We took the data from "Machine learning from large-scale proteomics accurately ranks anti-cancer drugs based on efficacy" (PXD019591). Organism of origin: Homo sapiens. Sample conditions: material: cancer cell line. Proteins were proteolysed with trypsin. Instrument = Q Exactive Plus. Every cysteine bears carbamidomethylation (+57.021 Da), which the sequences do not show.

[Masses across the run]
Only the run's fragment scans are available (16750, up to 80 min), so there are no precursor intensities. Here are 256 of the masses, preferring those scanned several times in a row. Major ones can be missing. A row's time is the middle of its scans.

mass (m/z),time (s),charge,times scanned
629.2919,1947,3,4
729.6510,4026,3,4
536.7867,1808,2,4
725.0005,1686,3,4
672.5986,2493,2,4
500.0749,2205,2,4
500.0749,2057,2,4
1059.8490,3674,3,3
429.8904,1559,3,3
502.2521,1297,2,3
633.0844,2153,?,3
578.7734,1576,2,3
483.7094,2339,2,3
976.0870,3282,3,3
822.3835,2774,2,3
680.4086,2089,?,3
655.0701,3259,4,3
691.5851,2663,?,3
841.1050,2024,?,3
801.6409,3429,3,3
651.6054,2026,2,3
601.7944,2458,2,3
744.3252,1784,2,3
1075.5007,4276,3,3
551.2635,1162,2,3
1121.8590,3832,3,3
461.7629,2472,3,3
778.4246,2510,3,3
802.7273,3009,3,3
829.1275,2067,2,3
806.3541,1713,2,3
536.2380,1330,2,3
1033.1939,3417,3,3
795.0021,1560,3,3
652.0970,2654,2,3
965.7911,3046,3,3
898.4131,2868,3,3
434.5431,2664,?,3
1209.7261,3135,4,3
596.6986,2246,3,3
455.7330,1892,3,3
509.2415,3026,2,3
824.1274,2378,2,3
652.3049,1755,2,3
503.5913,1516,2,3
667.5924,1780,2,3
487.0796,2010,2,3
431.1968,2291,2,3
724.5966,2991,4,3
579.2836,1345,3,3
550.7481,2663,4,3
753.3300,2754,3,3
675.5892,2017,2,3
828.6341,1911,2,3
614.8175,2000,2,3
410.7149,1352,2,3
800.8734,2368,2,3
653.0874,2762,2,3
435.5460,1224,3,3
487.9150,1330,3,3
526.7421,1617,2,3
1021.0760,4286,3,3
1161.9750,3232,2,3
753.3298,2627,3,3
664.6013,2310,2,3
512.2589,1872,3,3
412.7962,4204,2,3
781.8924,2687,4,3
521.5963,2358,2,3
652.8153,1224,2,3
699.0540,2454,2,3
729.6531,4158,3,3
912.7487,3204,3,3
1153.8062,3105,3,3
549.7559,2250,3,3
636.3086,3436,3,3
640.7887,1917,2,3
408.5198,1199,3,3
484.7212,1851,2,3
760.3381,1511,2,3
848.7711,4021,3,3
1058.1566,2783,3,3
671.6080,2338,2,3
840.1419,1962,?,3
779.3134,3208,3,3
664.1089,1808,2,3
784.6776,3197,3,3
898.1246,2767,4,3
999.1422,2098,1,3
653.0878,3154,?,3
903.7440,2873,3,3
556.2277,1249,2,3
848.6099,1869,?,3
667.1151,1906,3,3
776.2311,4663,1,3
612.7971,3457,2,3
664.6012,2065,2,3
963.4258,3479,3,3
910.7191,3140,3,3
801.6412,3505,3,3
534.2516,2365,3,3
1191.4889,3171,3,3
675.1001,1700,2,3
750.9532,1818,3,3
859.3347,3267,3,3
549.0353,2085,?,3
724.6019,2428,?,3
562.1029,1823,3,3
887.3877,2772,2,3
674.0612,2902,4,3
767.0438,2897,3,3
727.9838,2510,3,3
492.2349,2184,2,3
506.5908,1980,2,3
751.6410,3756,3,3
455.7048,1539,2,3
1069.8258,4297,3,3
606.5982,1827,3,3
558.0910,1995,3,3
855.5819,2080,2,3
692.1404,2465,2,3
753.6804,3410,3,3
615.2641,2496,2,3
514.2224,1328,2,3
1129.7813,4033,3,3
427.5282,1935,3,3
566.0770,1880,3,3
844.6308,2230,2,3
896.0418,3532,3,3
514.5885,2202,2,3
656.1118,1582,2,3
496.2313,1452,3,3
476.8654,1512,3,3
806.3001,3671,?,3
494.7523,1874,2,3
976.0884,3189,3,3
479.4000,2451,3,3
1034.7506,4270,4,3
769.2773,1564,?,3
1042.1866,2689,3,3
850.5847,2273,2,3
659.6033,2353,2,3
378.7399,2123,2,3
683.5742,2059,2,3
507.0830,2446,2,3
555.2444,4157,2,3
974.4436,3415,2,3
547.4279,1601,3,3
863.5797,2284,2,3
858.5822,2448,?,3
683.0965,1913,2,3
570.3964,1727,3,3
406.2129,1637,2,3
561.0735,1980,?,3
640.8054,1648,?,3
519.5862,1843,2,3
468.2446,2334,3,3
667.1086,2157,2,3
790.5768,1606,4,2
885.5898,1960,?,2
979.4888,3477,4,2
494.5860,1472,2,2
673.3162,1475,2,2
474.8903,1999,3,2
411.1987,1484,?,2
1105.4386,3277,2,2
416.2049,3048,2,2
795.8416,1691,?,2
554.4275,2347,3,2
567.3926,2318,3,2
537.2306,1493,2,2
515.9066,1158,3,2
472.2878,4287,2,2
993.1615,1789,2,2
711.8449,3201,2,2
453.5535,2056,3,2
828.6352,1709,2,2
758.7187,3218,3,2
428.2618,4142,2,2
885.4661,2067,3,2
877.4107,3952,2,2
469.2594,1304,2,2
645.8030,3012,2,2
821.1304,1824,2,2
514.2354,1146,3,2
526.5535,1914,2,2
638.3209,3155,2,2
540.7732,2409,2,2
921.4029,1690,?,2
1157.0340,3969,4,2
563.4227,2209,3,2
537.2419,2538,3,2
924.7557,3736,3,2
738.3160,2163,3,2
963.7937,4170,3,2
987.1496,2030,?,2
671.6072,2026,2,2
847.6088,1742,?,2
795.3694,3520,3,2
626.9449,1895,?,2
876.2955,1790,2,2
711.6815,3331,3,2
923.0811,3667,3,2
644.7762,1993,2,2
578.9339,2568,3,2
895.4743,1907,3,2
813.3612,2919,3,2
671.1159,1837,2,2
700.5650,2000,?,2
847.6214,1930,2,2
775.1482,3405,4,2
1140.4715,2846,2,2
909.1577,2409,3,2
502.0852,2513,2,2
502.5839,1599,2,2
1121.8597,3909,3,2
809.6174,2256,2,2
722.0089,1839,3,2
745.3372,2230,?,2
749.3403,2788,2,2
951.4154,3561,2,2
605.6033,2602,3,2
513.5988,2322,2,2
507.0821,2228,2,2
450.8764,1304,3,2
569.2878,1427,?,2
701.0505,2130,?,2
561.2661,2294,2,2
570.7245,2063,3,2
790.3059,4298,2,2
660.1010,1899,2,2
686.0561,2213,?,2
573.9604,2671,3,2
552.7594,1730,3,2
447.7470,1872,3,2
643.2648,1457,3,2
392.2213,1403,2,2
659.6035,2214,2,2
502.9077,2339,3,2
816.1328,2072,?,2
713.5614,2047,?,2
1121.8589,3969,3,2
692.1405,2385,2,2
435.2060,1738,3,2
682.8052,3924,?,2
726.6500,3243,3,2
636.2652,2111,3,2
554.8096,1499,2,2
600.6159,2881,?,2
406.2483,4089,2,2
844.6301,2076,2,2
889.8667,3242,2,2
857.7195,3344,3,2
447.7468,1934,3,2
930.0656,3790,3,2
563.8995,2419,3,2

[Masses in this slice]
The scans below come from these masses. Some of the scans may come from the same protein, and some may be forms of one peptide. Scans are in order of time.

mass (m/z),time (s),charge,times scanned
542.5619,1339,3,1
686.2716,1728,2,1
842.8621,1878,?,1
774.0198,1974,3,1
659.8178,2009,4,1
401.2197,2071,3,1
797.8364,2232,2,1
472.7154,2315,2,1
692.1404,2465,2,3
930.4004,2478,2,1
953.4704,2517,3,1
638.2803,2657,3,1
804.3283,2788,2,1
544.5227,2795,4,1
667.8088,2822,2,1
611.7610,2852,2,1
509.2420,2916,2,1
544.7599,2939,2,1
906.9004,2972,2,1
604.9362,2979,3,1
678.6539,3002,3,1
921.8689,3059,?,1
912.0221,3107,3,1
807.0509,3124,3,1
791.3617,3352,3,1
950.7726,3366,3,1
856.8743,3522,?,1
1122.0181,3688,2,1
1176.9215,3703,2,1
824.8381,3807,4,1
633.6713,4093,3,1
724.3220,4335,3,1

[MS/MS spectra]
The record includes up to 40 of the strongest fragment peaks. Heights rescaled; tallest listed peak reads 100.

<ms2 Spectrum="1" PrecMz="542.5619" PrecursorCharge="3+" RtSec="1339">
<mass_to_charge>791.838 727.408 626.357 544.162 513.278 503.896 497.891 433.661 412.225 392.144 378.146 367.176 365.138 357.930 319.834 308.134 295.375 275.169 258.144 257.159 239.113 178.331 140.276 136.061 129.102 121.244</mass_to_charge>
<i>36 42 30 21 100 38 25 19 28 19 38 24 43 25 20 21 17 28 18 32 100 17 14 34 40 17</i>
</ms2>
Best hit: THS[+79.9663]AGTS[+79.9663]PTITHQK
Probability: 50%
Also possible: THSAGT[+79.9663]S[+79.9663]PTITHQK - 25%; THS[+79.9663]AGT[+79.9663]SPTITHQK - 15%
From: Insulin receptor substrate 1 (IRS1, P35568)
Assigned peaks (best match):
| m/z | ion |
|---|---|
| 275.17 | y2 +QK |
| 412.23 | y3 +H |
| 513.28 | y4 +T |
| 626.36 | y5 +I |
| 727.41 | y6 +T |
| 239.11 | b2 +TH |
| 129.10 | y1-H2O |
| 257.16 | y2-H2O |
| 258.14 | y2-NH3 |
| 308.13 | b3-H3PO4 |

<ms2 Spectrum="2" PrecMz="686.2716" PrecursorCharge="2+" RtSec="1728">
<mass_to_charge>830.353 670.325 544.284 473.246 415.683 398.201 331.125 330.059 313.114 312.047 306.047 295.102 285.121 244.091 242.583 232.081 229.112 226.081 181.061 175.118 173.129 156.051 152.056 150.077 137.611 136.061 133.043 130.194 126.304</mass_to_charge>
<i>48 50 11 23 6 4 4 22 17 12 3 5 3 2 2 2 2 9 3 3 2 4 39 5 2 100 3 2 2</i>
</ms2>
Best hit: ENSLCGS[+79.9663]APNSR
Probability: 99%
Also possible: -
From: DNA excision repair protein ERCC-6-like (ERCC6L, Q2NKX8)
Assigned peaks:
| m/z | ion |
|---|---|
| 175.12 | y1 +R |
| 473.25 | y4 +PNS |
| 544.28 | y5 +A |
| 244.09 | b2 +EN |
| 331.13 | b3 +S |
| 670.33 | y7-H3PO4 |
| 830.35 | y8-H3PO4 |
| 415.68 | y8-H3PO4^2 |
| 226.08 | b2-H2O |
| 313.11 | b3-H2O |
| 133.04 | immonium C(cam) |

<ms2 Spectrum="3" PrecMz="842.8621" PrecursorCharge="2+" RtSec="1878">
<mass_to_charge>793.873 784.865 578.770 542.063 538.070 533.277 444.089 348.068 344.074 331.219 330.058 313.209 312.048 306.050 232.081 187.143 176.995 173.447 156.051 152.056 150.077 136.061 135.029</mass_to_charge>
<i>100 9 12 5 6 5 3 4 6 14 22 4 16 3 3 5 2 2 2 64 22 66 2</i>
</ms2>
Best hit: TLTDEVNS[+79.9663]PDSDRR
Probability: 55%
Also possible: none of these - 45%
From: SWI/SNF complex subunit SMARCC2 (SMARCC2, Q8TAQ2), if the peptide is right
Assigned peaks:
| m/z | ion |
|---|---|
| 331.22 | y2 +RR |
| 533.28 | y4 +SD |
| 313.21 | y2-H2O |
| 578.77 | y10-H3PO4^2 |
| 187.14 | a2 |
| 793.87 | p-H3PO4^2 |

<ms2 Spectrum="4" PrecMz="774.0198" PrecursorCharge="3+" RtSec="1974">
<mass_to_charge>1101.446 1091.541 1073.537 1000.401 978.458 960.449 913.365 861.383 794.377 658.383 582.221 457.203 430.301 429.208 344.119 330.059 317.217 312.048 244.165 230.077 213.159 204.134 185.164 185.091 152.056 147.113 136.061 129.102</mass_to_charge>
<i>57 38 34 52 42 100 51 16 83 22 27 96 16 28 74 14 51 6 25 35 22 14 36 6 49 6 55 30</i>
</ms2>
Best hit: VLSANHGDPSIQTSGSEQTS[+79.9663]PK
Probability: 70%
Also possible: VLSANHGDPSIQTSGSEQT[+79.9663]SPK - 15%; VLSANHGDPSIQTSGS[+79.9663]EQTSPK - 5%
From: Protein bicaudal C homolog 1 (BICC1, Q9H694)
Assigned peaks (best match):
| m/z | ion |
|---|---|
| 147.11 | y1 +K |
| 244.17 | y2 +P |
| 913.37 | y8 |
| 1000.40 | y9 +S |
| 1101.45 | y10 +T |
| 213.16 | b2 +VL |
| 794.38 | b8 |
| 978.46 | b10 +PS |
| 1091.54 | b11 +I |
| 129.10 | y1-H2O |
| 960.45 | b10-H2O |
| 1073.54 | b11-H2O |
| 185.16 | a2 |
| 185.09 | PS internal |

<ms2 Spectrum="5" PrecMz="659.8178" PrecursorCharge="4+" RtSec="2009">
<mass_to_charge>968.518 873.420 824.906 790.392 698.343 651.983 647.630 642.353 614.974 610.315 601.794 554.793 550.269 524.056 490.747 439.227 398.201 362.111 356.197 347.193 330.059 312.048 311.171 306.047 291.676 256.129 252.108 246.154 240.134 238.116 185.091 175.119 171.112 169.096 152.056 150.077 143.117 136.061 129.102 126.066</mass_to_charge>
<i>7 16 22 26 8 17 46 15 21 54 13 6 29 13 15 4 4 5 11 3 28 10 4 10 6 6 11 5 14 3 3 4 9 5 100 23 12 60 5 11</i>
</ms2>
Best hit: AVSPAAAQPPS[+79.9663]PSSAEKPGDEPGRPR
Probability: 80%
Also possible: AVS[+79.9663]PAAAQPPSPSSAEKPGDEPGRPR - 10%
From: Striated muscle preferentially expressed protein kinase (SPEG, Q15772)
Assigned peaks (best match):
| m/z | ion |
|---|---|
| 175.12 | y1 +R |
| 291.68 | y5^2 |
| 356.20 | y6^2 +E |
| 490.75 | y9^2 +PGD |
| 554.79 | y10^2 +K |
| 698.34 | y13^2 +SAE |
| 790.39 | y15^2 +PS |
| 647.63 | y18^3 +PPS[+79.9663] |
| 171.11 | b2 +AV |
| 347.19 | y6-H2O^2 |
| 610.32 | y11-H2O^2 |
| 824.91 | y16-H3PO4^2 |
| 873.42 | y17-H3PO4^2 |
| 240.13 | b3-H2O |
| 143.12 | a2 |
| 238.12 | SPA-H2O internal |
| 256.13 | SPA internal |
| 311.17 | PAAA internal |
| 362.11 | PPS[+79.9663] internal |
| 398.20 | KPGD internal |
| 439.23 | PAAAQ internal |

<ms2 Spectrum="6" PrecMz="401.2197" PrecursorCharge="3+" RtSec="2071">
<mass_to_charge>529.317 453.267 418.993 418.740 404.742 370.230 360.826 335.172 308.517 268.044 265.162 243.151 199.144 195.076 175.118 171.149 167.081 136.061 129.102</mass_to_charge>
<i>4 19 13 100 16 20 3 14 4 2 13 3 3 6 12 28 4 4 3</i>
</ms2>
Best hit: no peptide assigned

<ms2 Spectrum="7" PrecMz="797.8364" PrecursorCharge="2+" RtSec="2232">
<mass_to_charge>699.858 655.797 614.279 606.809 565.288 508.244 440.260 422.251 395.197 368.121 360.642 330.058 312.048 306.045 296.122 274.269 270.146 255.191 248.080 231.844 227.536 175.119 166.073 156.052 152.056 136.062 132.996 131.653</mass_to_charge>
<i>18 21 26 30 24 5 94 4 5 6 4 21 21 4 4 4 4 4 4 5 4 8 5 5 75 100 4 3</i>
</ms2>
Best hit: SVT[+79.9663]PDSLGHT[+79.9663]PPAR
Probability: 65%
Also possible: SVT[+79.9663]PDS[+79.9663]LGHTPPAR - 20%; none of these - 15%
From: Insulin receptor substrate 1 (IRS1, P35568)
Assigned peaks (best match):
| m/z | ion |
|---|---|
| 175.12 | y1 +R |
| 440.26 | y4 +PPA |
| 508.24 | y9^2 |
| 614.28 | y11^2 +PD |
| 368.12 | b3 +SVT[+79.9663] |
| 422.25 | y4-H2O |
| 565.29 | y11-H3PO4^2 |
| 655.80 | y12-H3PO4^2 |
| 270.15 | b3-H3PO4 |

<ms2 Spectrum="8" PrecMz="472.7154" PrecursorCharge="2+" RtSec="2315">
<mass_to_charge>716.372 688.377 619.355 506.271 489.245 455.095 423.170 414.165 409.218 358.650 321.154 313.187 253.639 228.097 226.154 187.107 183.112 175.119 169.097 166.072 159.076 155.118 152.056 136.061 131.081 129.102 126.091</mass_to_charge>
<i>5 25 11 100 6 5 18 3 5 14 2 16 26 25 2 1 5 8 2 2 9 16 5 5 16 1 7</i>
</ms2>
Best hit: SAS[+79.9663]LPAYR
Probability: 99%
Also possible: -
From: Actin-binding LIM protein 3 (ABLIM3, O94929)
Assigned peaks:
| m/z | ion |
|---|---|
| 175.12 | y1 +R |
| 409.22 | y3 +AY |
| 506.27 | y4 +P |
| 253.64 | y4^2 |
| 619.36 | y5 +L |
| 159.08 | b2 +SA |
| 321.15 | y2-NH3 |
| 489.25 | y4-NH3 |
| 688.38 | y6-H3PO4 |
| 228.10 | b3-H3PO4 |
| 131.08 | a2 |
| 169.10 | PA internal |

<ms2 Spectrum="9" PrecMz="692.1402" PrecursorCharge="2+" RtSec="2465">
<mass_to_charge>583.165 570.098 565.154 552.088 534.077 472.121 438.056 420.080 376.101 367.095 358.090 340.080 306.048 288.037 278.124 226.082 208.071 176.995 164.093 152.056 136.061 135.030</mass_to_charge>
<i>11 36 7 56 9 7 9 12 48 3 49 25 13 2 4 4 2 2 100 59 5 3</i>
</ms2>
Best hit: none found

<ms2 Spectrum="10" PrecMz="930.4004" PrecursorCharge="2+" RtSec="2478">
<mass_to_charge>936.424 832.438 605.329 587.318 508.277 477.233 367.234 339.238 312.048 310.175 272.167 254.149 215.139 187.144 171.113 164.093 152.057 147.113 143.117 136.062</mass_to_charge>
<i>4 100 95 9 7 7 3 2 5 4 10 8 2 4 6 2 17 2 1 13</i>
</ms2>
Best hit: VATLNS[+79.9663]EEESDPPTYK
Probability: 40%
Also possible: VAT[+79.9663]LNSEEESDPPTYK - 40%; VATLNSEEES[+79.9663]DPPTYK - 5%
From: Vigilin (HDLBP, Q00341)
Assigned peaks (best match):
| m/z | ion |
|---|---|
| 147.11 | y1 +K |
| 310.18 | y2 +Y |
| 508.28 | y4 +PT |
| 605.33 | y5 +P |
| 936.42 | y8 +ESD |
| 171.11 | b2 +VA |
| 587.32 | y5-H2O |
| 254.15 | b3-H2O |
| 367.23 | b4-H2O |
| 143.12 | a2 |
| 187.14 | TL-CO internal |
| 215.14 | TL internal |

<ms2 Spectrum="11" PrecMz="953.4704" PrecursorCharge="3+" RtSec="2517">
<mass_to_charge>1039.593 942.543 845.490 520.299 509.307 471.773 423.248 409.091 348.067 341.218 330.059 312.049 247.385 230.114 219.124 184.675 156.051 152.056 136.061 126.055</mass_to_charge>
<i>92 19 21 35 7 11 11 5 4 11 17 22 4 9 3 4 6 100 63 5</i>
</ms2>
Best hit: EEGKGPVAVTGAST[+79.9663]PEGTAPPPPAAPAPPK
Probability: 30%
Also possible: EEGKGPVAVTGAS[+79.9663]TPEGTAPPPPAAPAPPK - 15%; EEGKGPVAVT[+79.9663]GASTPEGTAPPPPAAPAPPK - 5%; EEGKGPVAVTGASTPEGT[+79.9663]APPPPAAPAPPK - 5%; none of these - 45%
From: Nonsense-mediated mRNA decay factor SMG9 (SMG9, Q9H0W8), if the peptide is right
Assigned peaks (best match):
| m/z | ion |
|---|---|
| 341.22 | y3 +PPK |
| 509.31 | y5 +PA |
| 845.49 | y9 |
| 423.25 | y9^2 |
| 942.54 | y10 +P |
| 471.77 | y10^2 |
| 1039.59 | y11 +P |
| 520.30 | y11^2 |
| 230.11 | TGA internal |

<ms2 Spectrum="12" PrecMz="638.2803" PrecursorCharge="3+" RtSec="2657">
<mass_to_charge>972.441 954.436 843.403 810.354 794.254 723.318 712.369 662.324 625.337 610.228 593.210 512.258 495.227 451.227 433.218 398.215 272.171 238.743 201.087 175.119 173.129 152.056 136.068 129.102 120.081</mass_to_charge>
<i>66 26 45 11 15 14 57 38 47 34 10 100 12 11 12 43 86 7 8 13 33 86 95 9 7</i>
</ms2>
Best hit: EALHTAGYEMSLNGS[+79.9663]PR
Probability: 99%
Also possible: -
From: Actin-binding LIM protein 3 (ABLIM3, O94929)
Assigned peaks:
| m/z | ion |
|---|---|
| 175.12 | y1 +R |
| 272.17 | y2 +P |
| 610.23 | y5 +NGS[+79.9663] |
| 723.32 | y6 +L |
| 810.35 | y7 +S |
| 201.09 | b2 +EA |
| 451.23 | b4 +LH |
| 843.40 | b8 |
| 972.44 | b9 +E |
| 398.22 | y4-H3PO4 |
| 512.26 | y5-H3PO4 |
| 593.21 | y5-NH3 |
| 625.34 | y6-H3PO4 |
| 712.37 | y7-H3PO4 |
| 433.22 | b4-H2O |
| 662.32 | b7-H2O |
| 954.44 | b9-H2O |

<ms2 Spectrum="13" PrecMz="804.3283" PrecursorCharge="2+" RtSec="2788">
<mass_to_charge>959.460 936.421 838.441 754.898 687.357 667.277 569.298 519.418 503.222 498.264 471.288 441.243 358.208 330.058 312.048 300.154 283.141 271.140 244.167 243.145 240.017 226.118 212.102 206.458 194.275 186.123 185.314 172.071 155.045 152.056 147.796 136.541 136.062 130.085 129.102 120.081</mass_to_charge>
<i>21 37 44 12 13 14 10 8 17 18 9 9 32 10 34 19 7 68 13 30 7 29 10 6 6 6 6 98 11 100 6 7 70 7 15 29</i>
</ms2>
Best hit: GNVFSS[+79.9663]PTAAGT[+79.9663]PNK
Probability: 90%
Also possible: GNVFS[+79.9663]SPTAAGT[+79.9663]PNK - 5%
From: Isoform 4 of Caldesmon (CALD1, Q05682-4) (or a close relative)
Assigned peaks (best match):
| m/z | ion |
|---|---|
| 358.21 | y3 +PNK |
| 667.28 | y6 +AGT[+79.9663] |
| 936.42 | y9 +PTA |
| 172.07 | b2 +GN |
| 271.14 | b3 +V |
| 129.10 | y1-H2O |
| 130.09 | y1-NH3 |
| 441.24 | y4-H3PO4 |
| 498.26 | y5-H3PO4 |
| 569.30 | y6-H3PO4 |
| 838.44 | y9-H3PO4 |
| 503.22 | y10-H3PO4^2 |
| 155.05 | b2-NH3 |
| 243.15 | a3 |
| 212.10 | PN internal |
| 120.08 | immonium F |

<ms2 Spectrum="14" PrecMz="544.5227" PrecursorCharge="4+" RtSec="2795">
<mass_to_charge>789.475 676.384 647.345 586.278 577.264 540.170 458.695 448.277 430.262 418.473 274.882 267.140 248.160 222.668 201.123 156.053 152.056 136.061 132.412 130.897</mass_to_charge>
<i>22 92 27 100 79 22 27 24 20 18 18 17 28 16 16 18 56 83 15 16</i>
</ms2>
Best hit: LSGGHSLHETS[+79.9663]TVLVETVTK
Probability: 30%
Also possible: LSGGHS[+79.9663]LHETSTVLVETVTK - 25%; LSGGHSLHET[+79.9663]STVLVETVTK - 15%; LSGGHSLHETST[+79.9663]VLVETVTK - 15%; none of these - 15%
From: Filamin-C (FLNC, Q14315)
Assigned peaks (best match):
| m/z | ion |
|---|---|
| 248.16 | y2 +TK |
| 448.28 | y4 +TV |
| 676.38 | y6 +VE |
| 789.48 | y7 +L |
| 201.12 | b2 +LS |
| 430.26 | y4-H2O |

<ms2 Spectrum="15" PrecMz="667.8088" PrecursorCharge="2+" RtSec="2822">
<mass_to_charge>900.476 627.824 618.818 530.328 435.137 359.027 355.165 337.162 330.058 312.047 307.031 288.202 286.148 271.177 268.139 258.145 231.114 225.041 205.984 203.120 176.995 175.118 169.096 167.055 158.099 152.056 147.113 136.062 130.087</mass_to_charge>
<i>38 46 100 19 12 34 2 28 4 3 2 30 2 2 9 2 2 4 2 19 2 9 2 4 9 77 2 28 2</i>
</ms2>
Best hit: [-17.0265]-QRS[+79.9663]PASDLELR
Probability: 99%
Also possible: -
From: Striated muscle preferentially expressed protein kinase (SPEG, Q15772)
Assigned peaks:
| m/z | ion |
|---|---|
| 175.12 | y1 +R |
| 288.20 | y2 +L |
| 530.33 | y4 +LE |
| 900.48 | y8 |
| 268.14 | b2 +[-17.0265]-QR |
| 435.14 | b3 +S[+79.9663] |
| 271.18 | y2-NH3 |
| 337.16 | b3-H3PO4 |
| 618.82 | p-H3PO4^2 |
| 169.10 | PA internal |

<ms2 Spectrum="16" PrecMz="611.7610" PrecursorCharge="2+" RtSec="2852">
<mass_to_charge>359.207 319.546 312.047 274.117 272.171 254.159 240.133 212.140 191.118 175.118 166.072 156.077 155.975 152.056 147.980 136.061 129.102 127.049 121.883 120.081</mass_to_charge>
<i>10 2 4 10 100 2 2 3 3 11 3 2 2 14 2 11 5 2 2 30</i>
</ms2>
Best hit: none found

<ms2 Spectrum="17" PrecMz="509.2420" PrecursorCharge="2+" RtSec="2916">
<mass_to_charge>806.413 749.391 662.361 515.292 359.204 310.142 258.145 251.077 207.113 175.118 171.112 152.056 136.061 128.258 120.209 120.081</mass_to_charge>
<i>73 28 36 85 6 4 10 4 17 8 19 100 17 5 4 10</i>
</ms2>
Best hit: LGSFGS[+79.9663]ITR
Probability: 98%
Also possible: -
From: Filamin-C (FLNC, Q14315)
Assigned peaks:
| m/z | ion |
|---|---|
| 175.12 | y1 +R |
| 171.11 | b2 +LG |
| 258.15 | b3 +S |
| 515.29 | y5-H3PO4 |
| 662.36 | y6-H3PO4 |
| 749.39 | y7-H3PO4 |
| 806.41 | y8-H3PO4 |
| 120.08 | immonium F |

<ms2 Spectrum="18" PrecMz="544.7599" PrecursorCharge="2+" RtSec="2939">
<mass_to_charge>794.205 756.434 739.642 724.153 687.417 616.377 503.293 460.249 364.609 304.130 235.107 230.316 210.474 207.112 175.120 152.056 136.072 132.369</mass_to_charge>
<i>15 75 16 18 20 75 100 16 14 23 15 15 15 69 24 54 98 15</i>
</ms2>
Best hit: AYS[+79.9663]ALSQIR
Probability: 99%
Also possible: -
From: Ragulator complex protein LAMTOR1 (LAMTOR1, Q6IAA8)
Assigned peaks:
| m/z | ion |
|---|---|
| 175.12 | y1 +R |
| 503.29 | y4 +SQI |
| 616.38 | y5 +L |
| 687.42 | y6 +A |
| 235.11 | b2 +AY |
| 756.43 | y7-H3PO4 |
| 460.25 | y8-H3PO4^2 |
| 304.13 | b3-H3PO4 |
| 207.11 | a2 |

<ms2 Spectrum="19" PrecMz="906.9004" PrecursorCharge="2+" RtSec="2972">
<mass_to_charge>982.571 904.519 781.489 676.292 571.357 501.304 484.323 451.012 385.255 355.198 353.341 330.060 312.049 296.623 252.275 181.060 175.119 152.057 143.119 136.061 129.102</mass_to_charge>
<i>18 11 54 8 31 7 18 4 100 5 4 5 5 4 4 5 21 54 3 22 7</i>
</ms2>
Best hit: S[+79.9663]QSSSNCSNPISVPLR
Probability: 30%
Also possible: SQSS[+79.9663]SNCSNPISVPLR - 25%; SQSSS[+79.9663]NCSNPISVPLR - 20%; SQS[+79.9663]SSNCSNPISVPLR - 15%
From: Insulin receptor substrate 1 (IRS1, P35568)
Assigned peaks (best match):
| m/z | ion |
|---|---|
| 175.12 | y1 +R |
| 385.26 | y3 +PL |
| 484.32 | y4 +V |
| 571.36 | y5 +S |
| 781.49 | y7 +PI |
| 982.57 | y9 +SN |

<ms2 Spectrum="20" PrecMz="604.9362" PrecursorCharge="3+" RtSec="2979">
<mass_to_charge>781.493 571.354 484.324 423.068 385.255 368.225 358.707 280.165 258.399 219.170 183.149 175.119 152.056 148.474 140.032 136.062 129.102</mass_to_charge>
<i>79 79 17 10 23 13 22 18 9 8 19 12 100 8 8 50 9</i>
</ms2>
Best hit: S[+79.9663]QSSSNCSNPISVPLR
Probability: 40%
Also possible: SQS[+79.9663]SSNCSNPISVPLR - 15%; SQSS[+79.9663]SNCSNPISVPLR - 10%; SQSSS[+79.9663]NCSNPISVPLR - 10%; none of these - 25%
From: Insulin receptor substrate 1 (IRS1, P35568), if the peptide is right
Assigned peaks (best match):
| m/z | ion |
|---|---|
| 175.12 | y1 +R |
| 385.26 | y3 +PL |
| 484.32 | y4 +V |
| 571.35 | y5 +S |
| 781.49 | y7 +PI |
| 368.23 | y3-NH3 |

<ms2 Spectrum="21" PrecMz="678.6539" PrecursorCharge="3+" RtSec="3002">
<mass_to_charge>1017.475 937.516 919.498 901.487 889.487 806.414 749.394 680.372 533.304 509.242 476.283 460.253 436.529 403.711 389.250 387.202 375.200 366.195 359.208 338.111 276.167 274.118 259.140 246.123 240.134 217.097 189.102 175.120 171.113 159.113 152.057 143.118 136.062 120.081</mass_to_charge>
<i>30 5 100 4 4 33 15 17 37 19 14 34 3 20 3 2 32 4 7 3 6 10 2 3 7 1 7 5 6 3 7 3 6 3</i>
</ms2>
Best hit: no confident match

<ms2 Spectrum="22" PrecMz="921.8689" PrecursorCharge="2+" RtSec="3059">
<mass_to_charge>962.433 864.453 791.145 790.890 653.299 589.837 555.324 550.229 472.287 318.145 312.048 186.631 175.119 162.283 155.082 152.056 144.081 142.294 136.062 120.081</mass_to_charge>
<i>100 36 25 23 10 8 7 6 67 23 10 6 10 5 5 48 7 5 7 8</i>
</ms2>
Best hit: FSTYSQS[+79.9663]PPDT[+79.9663]PSLR
Probability: 45%
Also possible: FSTYS[+79.9663]QSPPDT[+79.9663]PSLR - 20%; FSTY[+79.9663]SQSPPDT[+79.9663]PSLR - 10%; FS[+79.9663]TYSQSPPDT[+79.9663]PSLR - 5%; none of these - 20%
From: Rho family-interacting cell polarization regulator 1 (RIPOR1, Q6ZS17), if the peptide is right
Assigned peaks (best match):
| m/z | ion |
|---|---|
| 175.12 | y1 +R |
| 472.29 | y4 +PSL |
| 653.30 | y5 +T[+79.9663] |
| 962.43 | y8 +PPD |
| 555.32 | y5-H3PO4 |
| 864.45 | y8-H3PO4 |
| 318.15 | b3-H2O |
| 120.08 | immonium F |

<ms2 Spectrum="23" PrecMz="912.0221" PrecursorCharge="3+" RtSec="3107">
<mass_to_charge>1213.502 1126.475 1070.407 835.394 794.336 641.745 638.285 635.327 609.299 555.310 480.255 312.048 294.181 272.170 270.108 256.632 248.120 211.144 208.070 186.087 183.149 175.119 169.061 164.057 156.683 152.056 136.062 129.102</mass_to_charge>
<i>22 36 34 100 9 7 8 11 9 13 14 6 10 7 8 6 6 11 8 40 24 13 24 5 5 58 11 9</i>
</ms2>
Best hit: GQTPLTEGS[+79.9663]EDLDGHS[+79.9663]DPEESFAR
Probability: 40%
Also possible: GQTPLT[+79.9663]EGSEDLDGHS[+79.9663]DPEESFAR - 35%; none of these - 25%
From: Reticulophagy regulator 3 (RETREG3, Q86VR2), if the peptide is right
Assigned peaks (best match):
| m/z | ion |
|---|---|
| 175.12 | y1 +R |
| 480.26 | y4 +SFA |
| 609.30 | y5 +E |
| 835.39 | y7 +PE |
| 186.09 | b2 +GQ |
| 1070.41 | y19-H3PO4^2 |
| 169.06 | b2-NH3 |
| 270.11 | b3-NH3 |
| 183.15 | PL-CO internal |
| 211.14 | PL internal |

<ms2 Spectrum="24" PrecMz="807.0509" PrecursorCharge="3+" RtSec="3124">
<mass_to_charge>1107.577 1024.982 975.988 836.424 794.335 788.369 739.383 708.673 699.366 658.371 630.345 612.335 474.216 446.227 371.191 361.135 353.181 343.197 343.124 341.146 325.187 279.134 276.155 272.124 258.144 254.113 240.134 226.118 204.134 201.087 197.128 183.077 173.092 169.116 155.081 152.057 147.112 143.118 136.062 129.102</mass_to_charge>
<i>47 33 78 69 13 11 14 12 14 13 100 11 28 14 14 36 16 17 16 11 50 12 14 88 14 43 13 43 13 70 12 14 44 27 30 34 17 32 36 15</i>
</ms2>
Best hit: EAAVSASDILQESAIHS[+79.9663]PGTVEK
Probability: 90%
Also possible: -
From: Protein CUSTOS (CUSTOS, Q96C57)
Assigned peaks:
| m/z | ion |
|---|---|
| 147.11 | y1 +K |
| 276.16 | y2 +E |
| 630.35 | y6 |
| 788.37 | y14^2 |
| 1024.98 | y19^2 |
| 201.09 | b2 +EA |
| 272.12 | b3 +A |
| 371.19 | b4 +V |
| 129.10 | y1-H2O |
| 258.14 | y2-H2O |
| 612.34 | y6-H2O |
| 699.37 | y7-H3PO4 |
| 836.42 | y8-H3PO4 |
| 1107.58 | y11-H3PO4 |
| 739.38 | y14-H3PO4^2 |
| 975.99 | y19-H3PO4^2 |
| 183.08 | b2-H2O |
| 254.11 | b3-H2O |
| 353.18 | b4-H2O |
| 173.09 | a2 |
| 343.20 | a4 |
| 155.08 | PG internal |
| 361.14 | SASD internal |

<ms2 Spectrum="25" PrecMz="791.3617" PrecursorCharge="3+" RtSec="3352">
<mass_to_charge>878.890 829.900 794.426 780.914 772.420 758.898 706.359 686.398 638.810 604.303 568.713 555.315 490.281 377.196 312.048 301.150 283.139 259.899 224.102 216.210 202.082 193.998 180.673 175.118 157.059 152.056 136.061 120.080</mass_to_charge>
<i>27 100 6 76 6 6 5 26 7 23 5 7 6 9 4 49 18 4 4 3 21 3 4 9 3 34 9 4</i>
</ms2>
Best hit: NSVLSDPGLDS[+79.9663]PRTS[+79.9663]PVIMAR
Probability: 80%
Also possible: NSVLSDPGLDS[+79.9663]PRT[+79.9663]SPVIMAR - 10%
From: Rho guanine nucleotide exchange factor 11 (ARHGEF11, O15085)
Assigned peaks (best match):
| m/z | ion |
|---|---|
| 175.12 | y1 +R |
| 377.20 | y3 +MA |
| 490.28 | y4 +I |
| 686.40 | y6 +PV |
| 604.30 | y10^2 |
| 878.89 | y15^2 |
| 202.08 | b2 +NS |
| 301.15 | b3 +V |
| 555.32 | y10-H3PO4^2 |
| 638.81 | y11-H3PO4^2 |
| 829.90 | y15-H3PO4^2 |
| 283.14 | b3-H2O |

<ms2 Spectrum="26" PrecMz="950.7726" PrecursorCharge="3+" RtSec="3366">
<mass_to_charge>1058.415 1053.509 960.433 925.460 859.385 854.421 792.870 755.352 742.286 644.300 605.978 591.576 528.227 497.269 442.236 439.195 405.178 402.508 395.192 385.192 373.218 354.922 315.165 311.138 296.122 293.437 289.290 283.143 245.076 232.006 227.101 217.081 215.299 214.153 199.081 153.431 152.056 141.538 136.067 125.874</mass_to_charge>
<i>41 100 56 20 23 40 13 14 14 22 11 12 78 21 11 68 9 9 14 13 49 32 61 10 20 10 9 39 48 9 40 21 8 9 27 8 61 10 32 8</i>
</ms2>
Best hit: APSAGLEEVAQPESVDVITSQSDS[+79.9663]PTR
Probability: 85%
Also possible: none of these - 15%
From: Actin remodeling regulator NHS (NHS, Q6T4R5)
Assigned peaks:
| m/z | ion |
|---|---|
| 373.22 | y3 +PTR |
| 1058.42 | y9 |
| 497.27 | b6 |
| 755.35 | b8 +EE |
| 854.42 | b9 +V |
| 925.46 | b10 +A |
| 1053.51 | b11 +Q |
| 442.24 | y4-H3PO4 |
| 644.30 | y6-H3PO4 |
| 859.39 | y8-H3PO4 |
| 960.43 | y9-H3PO4 |
| 528.23 | PESVD internal |

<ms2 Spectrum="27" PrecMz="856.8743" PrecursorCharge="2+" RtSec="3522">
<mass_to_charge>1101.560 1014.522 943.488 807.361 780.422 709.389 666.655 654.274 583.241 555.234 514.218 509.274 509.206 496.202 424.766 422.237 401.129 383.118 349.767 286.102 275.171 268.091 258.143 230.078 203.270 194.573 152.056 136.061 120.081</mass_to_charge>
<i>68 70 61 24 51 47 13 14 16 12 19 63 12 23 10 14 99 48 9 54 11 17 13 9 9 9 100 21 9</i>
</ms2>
Best hit: SS[+79.9663]EDLSAYASISFQK
Probability: 55%
Also possible: S[+79.9663]SEDLSAYASISFQK - 45%
From: Insulin receptor substrate 1 (IRS1, P35568)
Assigned peaks (best match):
| m/z | ion |
|---|---|
| 275.17 | y2 +QK |
| 422.24 | y3 +F |
| 509.27 | y4 +S |
| 709.39 | y6 +SI |
| 780.42 | y7 +A |
| 943.49 | y8 +Y |
| 1014.52 | y9 +A |
| 1101.56 | y10 +S |
| 258.14 | y2-NH3 |
| 286.10 | b3-H3PO4 |
| 401.13 | b4-H3PO4 |
| 514.22 | b5-H3PO4 |
| 120.08 | immonium F |

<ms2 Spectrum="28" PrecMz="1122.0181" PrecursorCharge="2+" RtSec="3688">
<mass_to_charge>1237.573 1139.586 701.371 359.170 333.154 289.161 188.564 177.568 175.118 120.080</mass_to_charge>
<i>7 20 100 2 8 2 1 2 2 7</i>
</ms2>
Best hit: FGQAATMEGIGAIGGT[+79.9663]PPAFNR
Probability: 60%
Also possible: none of these - 40%
From: Non-POU domain-containing octamer-binding protein (NONO, Q15233), if the peptide is right
Assigned peaks:
| m/z | ion |
|---|---|
| 175.12 | y1 +R |
| 289.16 | y2 +N |
| 701.37 | y6 |
| 1237.57 | y12 |
| 333.15 | b3 +FGQ |
| 1139.59 | y12-H3PO4 |
| 120.08 | immonium F |

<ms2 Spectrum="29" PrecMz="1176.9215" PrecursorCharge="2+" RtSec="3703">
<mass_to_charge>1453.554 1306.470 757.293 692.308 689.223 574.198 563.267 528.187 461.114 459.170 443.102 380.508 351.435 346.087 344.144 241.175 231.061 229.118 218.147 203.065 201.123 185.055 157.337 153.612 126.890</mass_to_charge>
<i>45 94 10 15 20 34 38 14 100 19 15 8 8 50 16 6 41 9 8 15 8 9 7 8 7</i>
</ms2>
Best hit: DDDDIDLFGS[+79.9663]DDEEESEEAK
Probability: 99%
Also possible: -
From: Elongation factor 1-beta (EEF1B2, P24534)
Assigned peaks:
| m/z | ion |
|---|---|
| 218.15 | y2 +AK |
| 563.27 | y5 +SEE |
| 692.31 | y6 +E |
| 231.06 | b2 +DD |
| 346.09 | b3 +D |
| 461.11 | b4 +D |
| 574.20 | b5 +I |
| 689.22 | b6 +D |
| 201.12 | y2-NH3 |
| 1453.55 | y13-H3PO4 |
| 443.10 | b4-H2O |
| 203.07 | a2 |
| 229.12 | DI internal |
| 344.14 | DDI internal |
| 459.17 | DDDI internal |

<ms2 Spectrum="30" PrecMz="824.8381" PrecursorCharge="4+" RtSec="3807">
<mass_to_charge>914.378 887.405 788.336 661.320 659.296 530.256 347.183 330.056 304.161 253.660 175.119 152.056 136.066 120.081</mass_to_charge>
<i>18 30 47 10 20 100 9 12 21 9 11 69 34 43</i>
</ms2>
Best hit: YQDEVFGGFVTEPQEES[+79.9663]EEEVEEPEER
Probability: 25%
Also possible: YQDEVFGGFVT[+79.9663]EPQEESEEEVEEPEER - 15%; Y[+79.9663]QDEVFGGFVTEPQEESEEEVEEPEER - 15%; none of these - 45%
From: Ras GTPase-activating protein-binding protein 1 (G3BP1, Q13283), if the peptide is right
Assigned peaks (best match):
| m/z | ion |
|---|---|
| 175.12 | y1 +R |
| 304.16 | y2 +E |
| 530.26 | y4 +PE |
| 659.30 | y5 +E |
| 788.34 | y6 +E |
| 887.41 | y7 +V |
| 120.08 | immonium F |

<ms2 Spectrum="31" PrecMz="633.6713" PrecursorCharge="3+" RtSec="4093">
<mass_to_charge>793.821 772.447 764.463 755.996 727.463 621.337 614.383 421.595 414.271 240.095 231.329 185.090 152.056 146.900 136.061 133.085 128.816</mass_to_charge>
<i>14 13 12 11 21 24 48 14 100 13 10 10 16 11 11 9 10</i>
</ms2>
Best hit: QQPPLGPSS[+79.9663]SLLSLPGLK
Probability: 20%
Also possible: QQPPLGPSSS[+79.9663]LLSLPGLK - 20%; QQPPLGPS[+79.9663]SSLLSLPGLK - 20%; none of these - 40%
From: TBC1 domain family member 10B (TBC1D10B, Q4KMP7), if the peptide is right
Assigned peaks (best match):
| m/z | ion |
|---|---|
| 414.27 | y4 |
| 614.38 | y6 +SL |
| 727.46 | y7 +L |
| 621.34 | b6 |
| 240.10 | b2-NH3 |

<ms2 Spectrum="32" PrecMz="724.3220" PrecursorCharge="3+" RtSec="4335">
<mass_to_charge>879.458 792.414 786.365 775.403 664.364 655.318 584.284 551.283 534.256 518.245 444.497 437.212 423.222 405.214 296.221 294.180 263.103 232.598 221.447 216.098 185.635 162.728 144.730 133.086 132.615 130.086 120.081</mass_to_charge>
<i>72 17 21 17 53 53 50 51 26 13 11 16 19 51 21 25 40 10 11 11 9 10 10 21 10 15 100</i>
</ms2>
Best hit: ATS[+79.9663]NVFAMFDQSQIQEFK
Probability: 50%
Also possible: AT[+79.9663]SNVFAMFDQSQIQEFK - 40%
From: Myosin regulatory light chain 12A (MYL12A, P19105) (or a close relative)
Assigned peaks (best match):
| m/z | ion |
|---|---|
| 294.18 | y2 +FK |
| 423.22 | y3 +E |
| 551.28 | y4 +Q |
| 664.36 | y5 +I |
| 792.41 | y6 +Q |
| 879.46 | y7 +S |
| 130.09 | y1-NH3 |
| 405.21 | y3-H2O |
| 534.26 | y4-NH3 |
| 775.40 | y6-NH3 |
| 216.10 | QS internal |
| 263.10 | FD internal |
| 120.08 | immonium F |

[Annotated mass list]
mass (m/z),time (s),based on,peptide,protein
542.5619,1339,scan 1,THS[+79.9663]AGTS[+79.9663]PTITHQK (site uncertain),IRS1
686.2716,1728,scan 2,ENSLCGS[+79.9663]APNSR,ERCC6L
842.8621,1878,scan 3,TLTDEVNS[+79.9663]PDSDRR (uncertain),"SMARCC2, if the peptide is right"
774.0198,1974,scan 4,VLSANHGDPSIQTSGSEQTS[+79.9663]PK (site uncertain),BICC1
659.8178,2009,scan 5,AVSPAAAQPPS[+79.9663]PSSAEKPGDEPGRPR (site uncertain),SPEG
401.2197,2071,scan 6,not assigned,-
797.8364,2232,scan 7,SVT[+79.9663]PDSLGHT[+79.9663]PPAR (site uncertain),IRS1
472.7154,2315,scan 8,SAS[+79.9663]LPAYR,ABLIM3
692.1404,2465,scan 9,not assigned,-
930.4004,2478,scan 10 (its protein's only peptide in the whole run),VATLNS[+79.9663]EEESDPPTYK (site uncertain),HDLBP (rests on one peptide)
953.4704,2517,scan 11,EEGKGPVAVTGAST[+79.9663]PEGTAPPPPAAPAPPK (only a guess),"SMG9, if the peptide is right"
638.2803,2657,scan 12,EALHTAGYEMSLNGS[+79.9663]PR,ABLIM3
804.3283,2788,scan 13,GNVFSS[+79.9663]PTAAGT[+79.9663]PNK (site uncertain),CALD1 (or a close relative)
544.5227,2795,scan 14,LSGGHSLHETS[+79.9663]TVLVETVTK (site uncertain),FLNC
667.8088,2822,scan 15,[-17.0265]-QRS[+79.9663]PASDLELR,SPEG
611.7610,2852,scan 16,not assigned,-
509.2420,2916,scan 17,LGSFGS[+79.9663]ITR,FLNC
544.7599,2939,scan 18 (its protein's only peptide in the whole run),AYS[+79.9663]ALSQIR,LAMTOR1 (rests on one peptide)
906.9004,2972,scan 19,S[+79.9663]QSSSNCSNPISVPLR (site uncertain),IRS1
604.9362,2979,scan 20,S[+79.9663]QSSSNCSNPISVPLR (only a guess),"IRS1, if the peptide is right"
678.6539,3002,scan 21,not assigned,-
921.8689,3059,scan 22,FSTYSQS[+79.9663]PPDT[+79.9663]PSLR (only a guess),"RIPOR1, if the peptide is right"
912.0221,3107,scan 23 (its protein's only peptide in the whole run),GQTPLTEGS[+79.9663]EDLDGHS[+79.9663]DPEESFAR (only a guess),"RETREG3, if the peptide is right (rests on one peptide)"
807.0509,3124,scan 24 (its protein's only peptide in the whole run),EAAVSASDILQESAIHS[+79.9663]PGTVEK,CUSTOS (rests on one peptide)
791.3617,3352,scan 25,NSVLSDPGLDS[+79.9663]PRTS[+79.9663]PVIMAR (site uncertain),ARHGEF11
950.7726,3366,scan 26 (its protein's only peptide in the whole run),APSAGLEEVAQPESVDVITSQSDS[+79.9663]PTR,NHS (rests on one peptide)
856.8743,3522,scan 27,SS[+79.9663]EDLSAYASISFQK (site uncertain),IRS1
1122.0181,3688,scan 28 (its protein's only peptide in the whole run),FGQAATMEGIGAIGGT[+79.9663]PPAFNR (uncertain),"NONO, if the peptide is right (rests on one peptide)"
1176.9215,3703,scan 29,DDDDIDLFGS[+79.9663]DDEEESEEAK,EEF1B2
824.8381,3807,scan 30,YQDEVFGGFVTEPQEES[+79.9663]EEEVEEPEER (only a guess),"G3BP1, if the peptide is right"
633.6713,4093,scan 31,QQPPLGPSS[+79.9663]SLLSLPGLK (only a guess),"TBC1D10B, if the peptide is right"
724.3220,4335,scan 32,ATS[+79.9663]NVFAMFDQSQIQEFK (site uncertain),MYL12A (or a close relative)

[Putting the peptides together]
- Scans 1, 7, 19 and 27: 4 peptides of Insulin receptor substrate 1 (IRS1, P35568). These scans cover residues 270-285, 444-457, 525-538 and 1222-1236 of its 1242 residues. Scan 20 may belong here too.
- Scans 5 and 15: 2 peptides of Striated muscle preferentially expressed protein kinase (SPEG, Q15772). These scans cover residues 483-493 and 547-572 of its 3267 residues.
- Scans 8 and 12: 2 peptides of Actin-binding LIM protein 3 (ABLIM3, O94929). These scans cover residues 553-569 and 583-590 of its 683 residues.
- Scans 14 and 17: 2 peptides of Filamin-C (FLNC, Q14315). These scans cover residues 2231-2239 and 2597-2616 of its 2725 residues.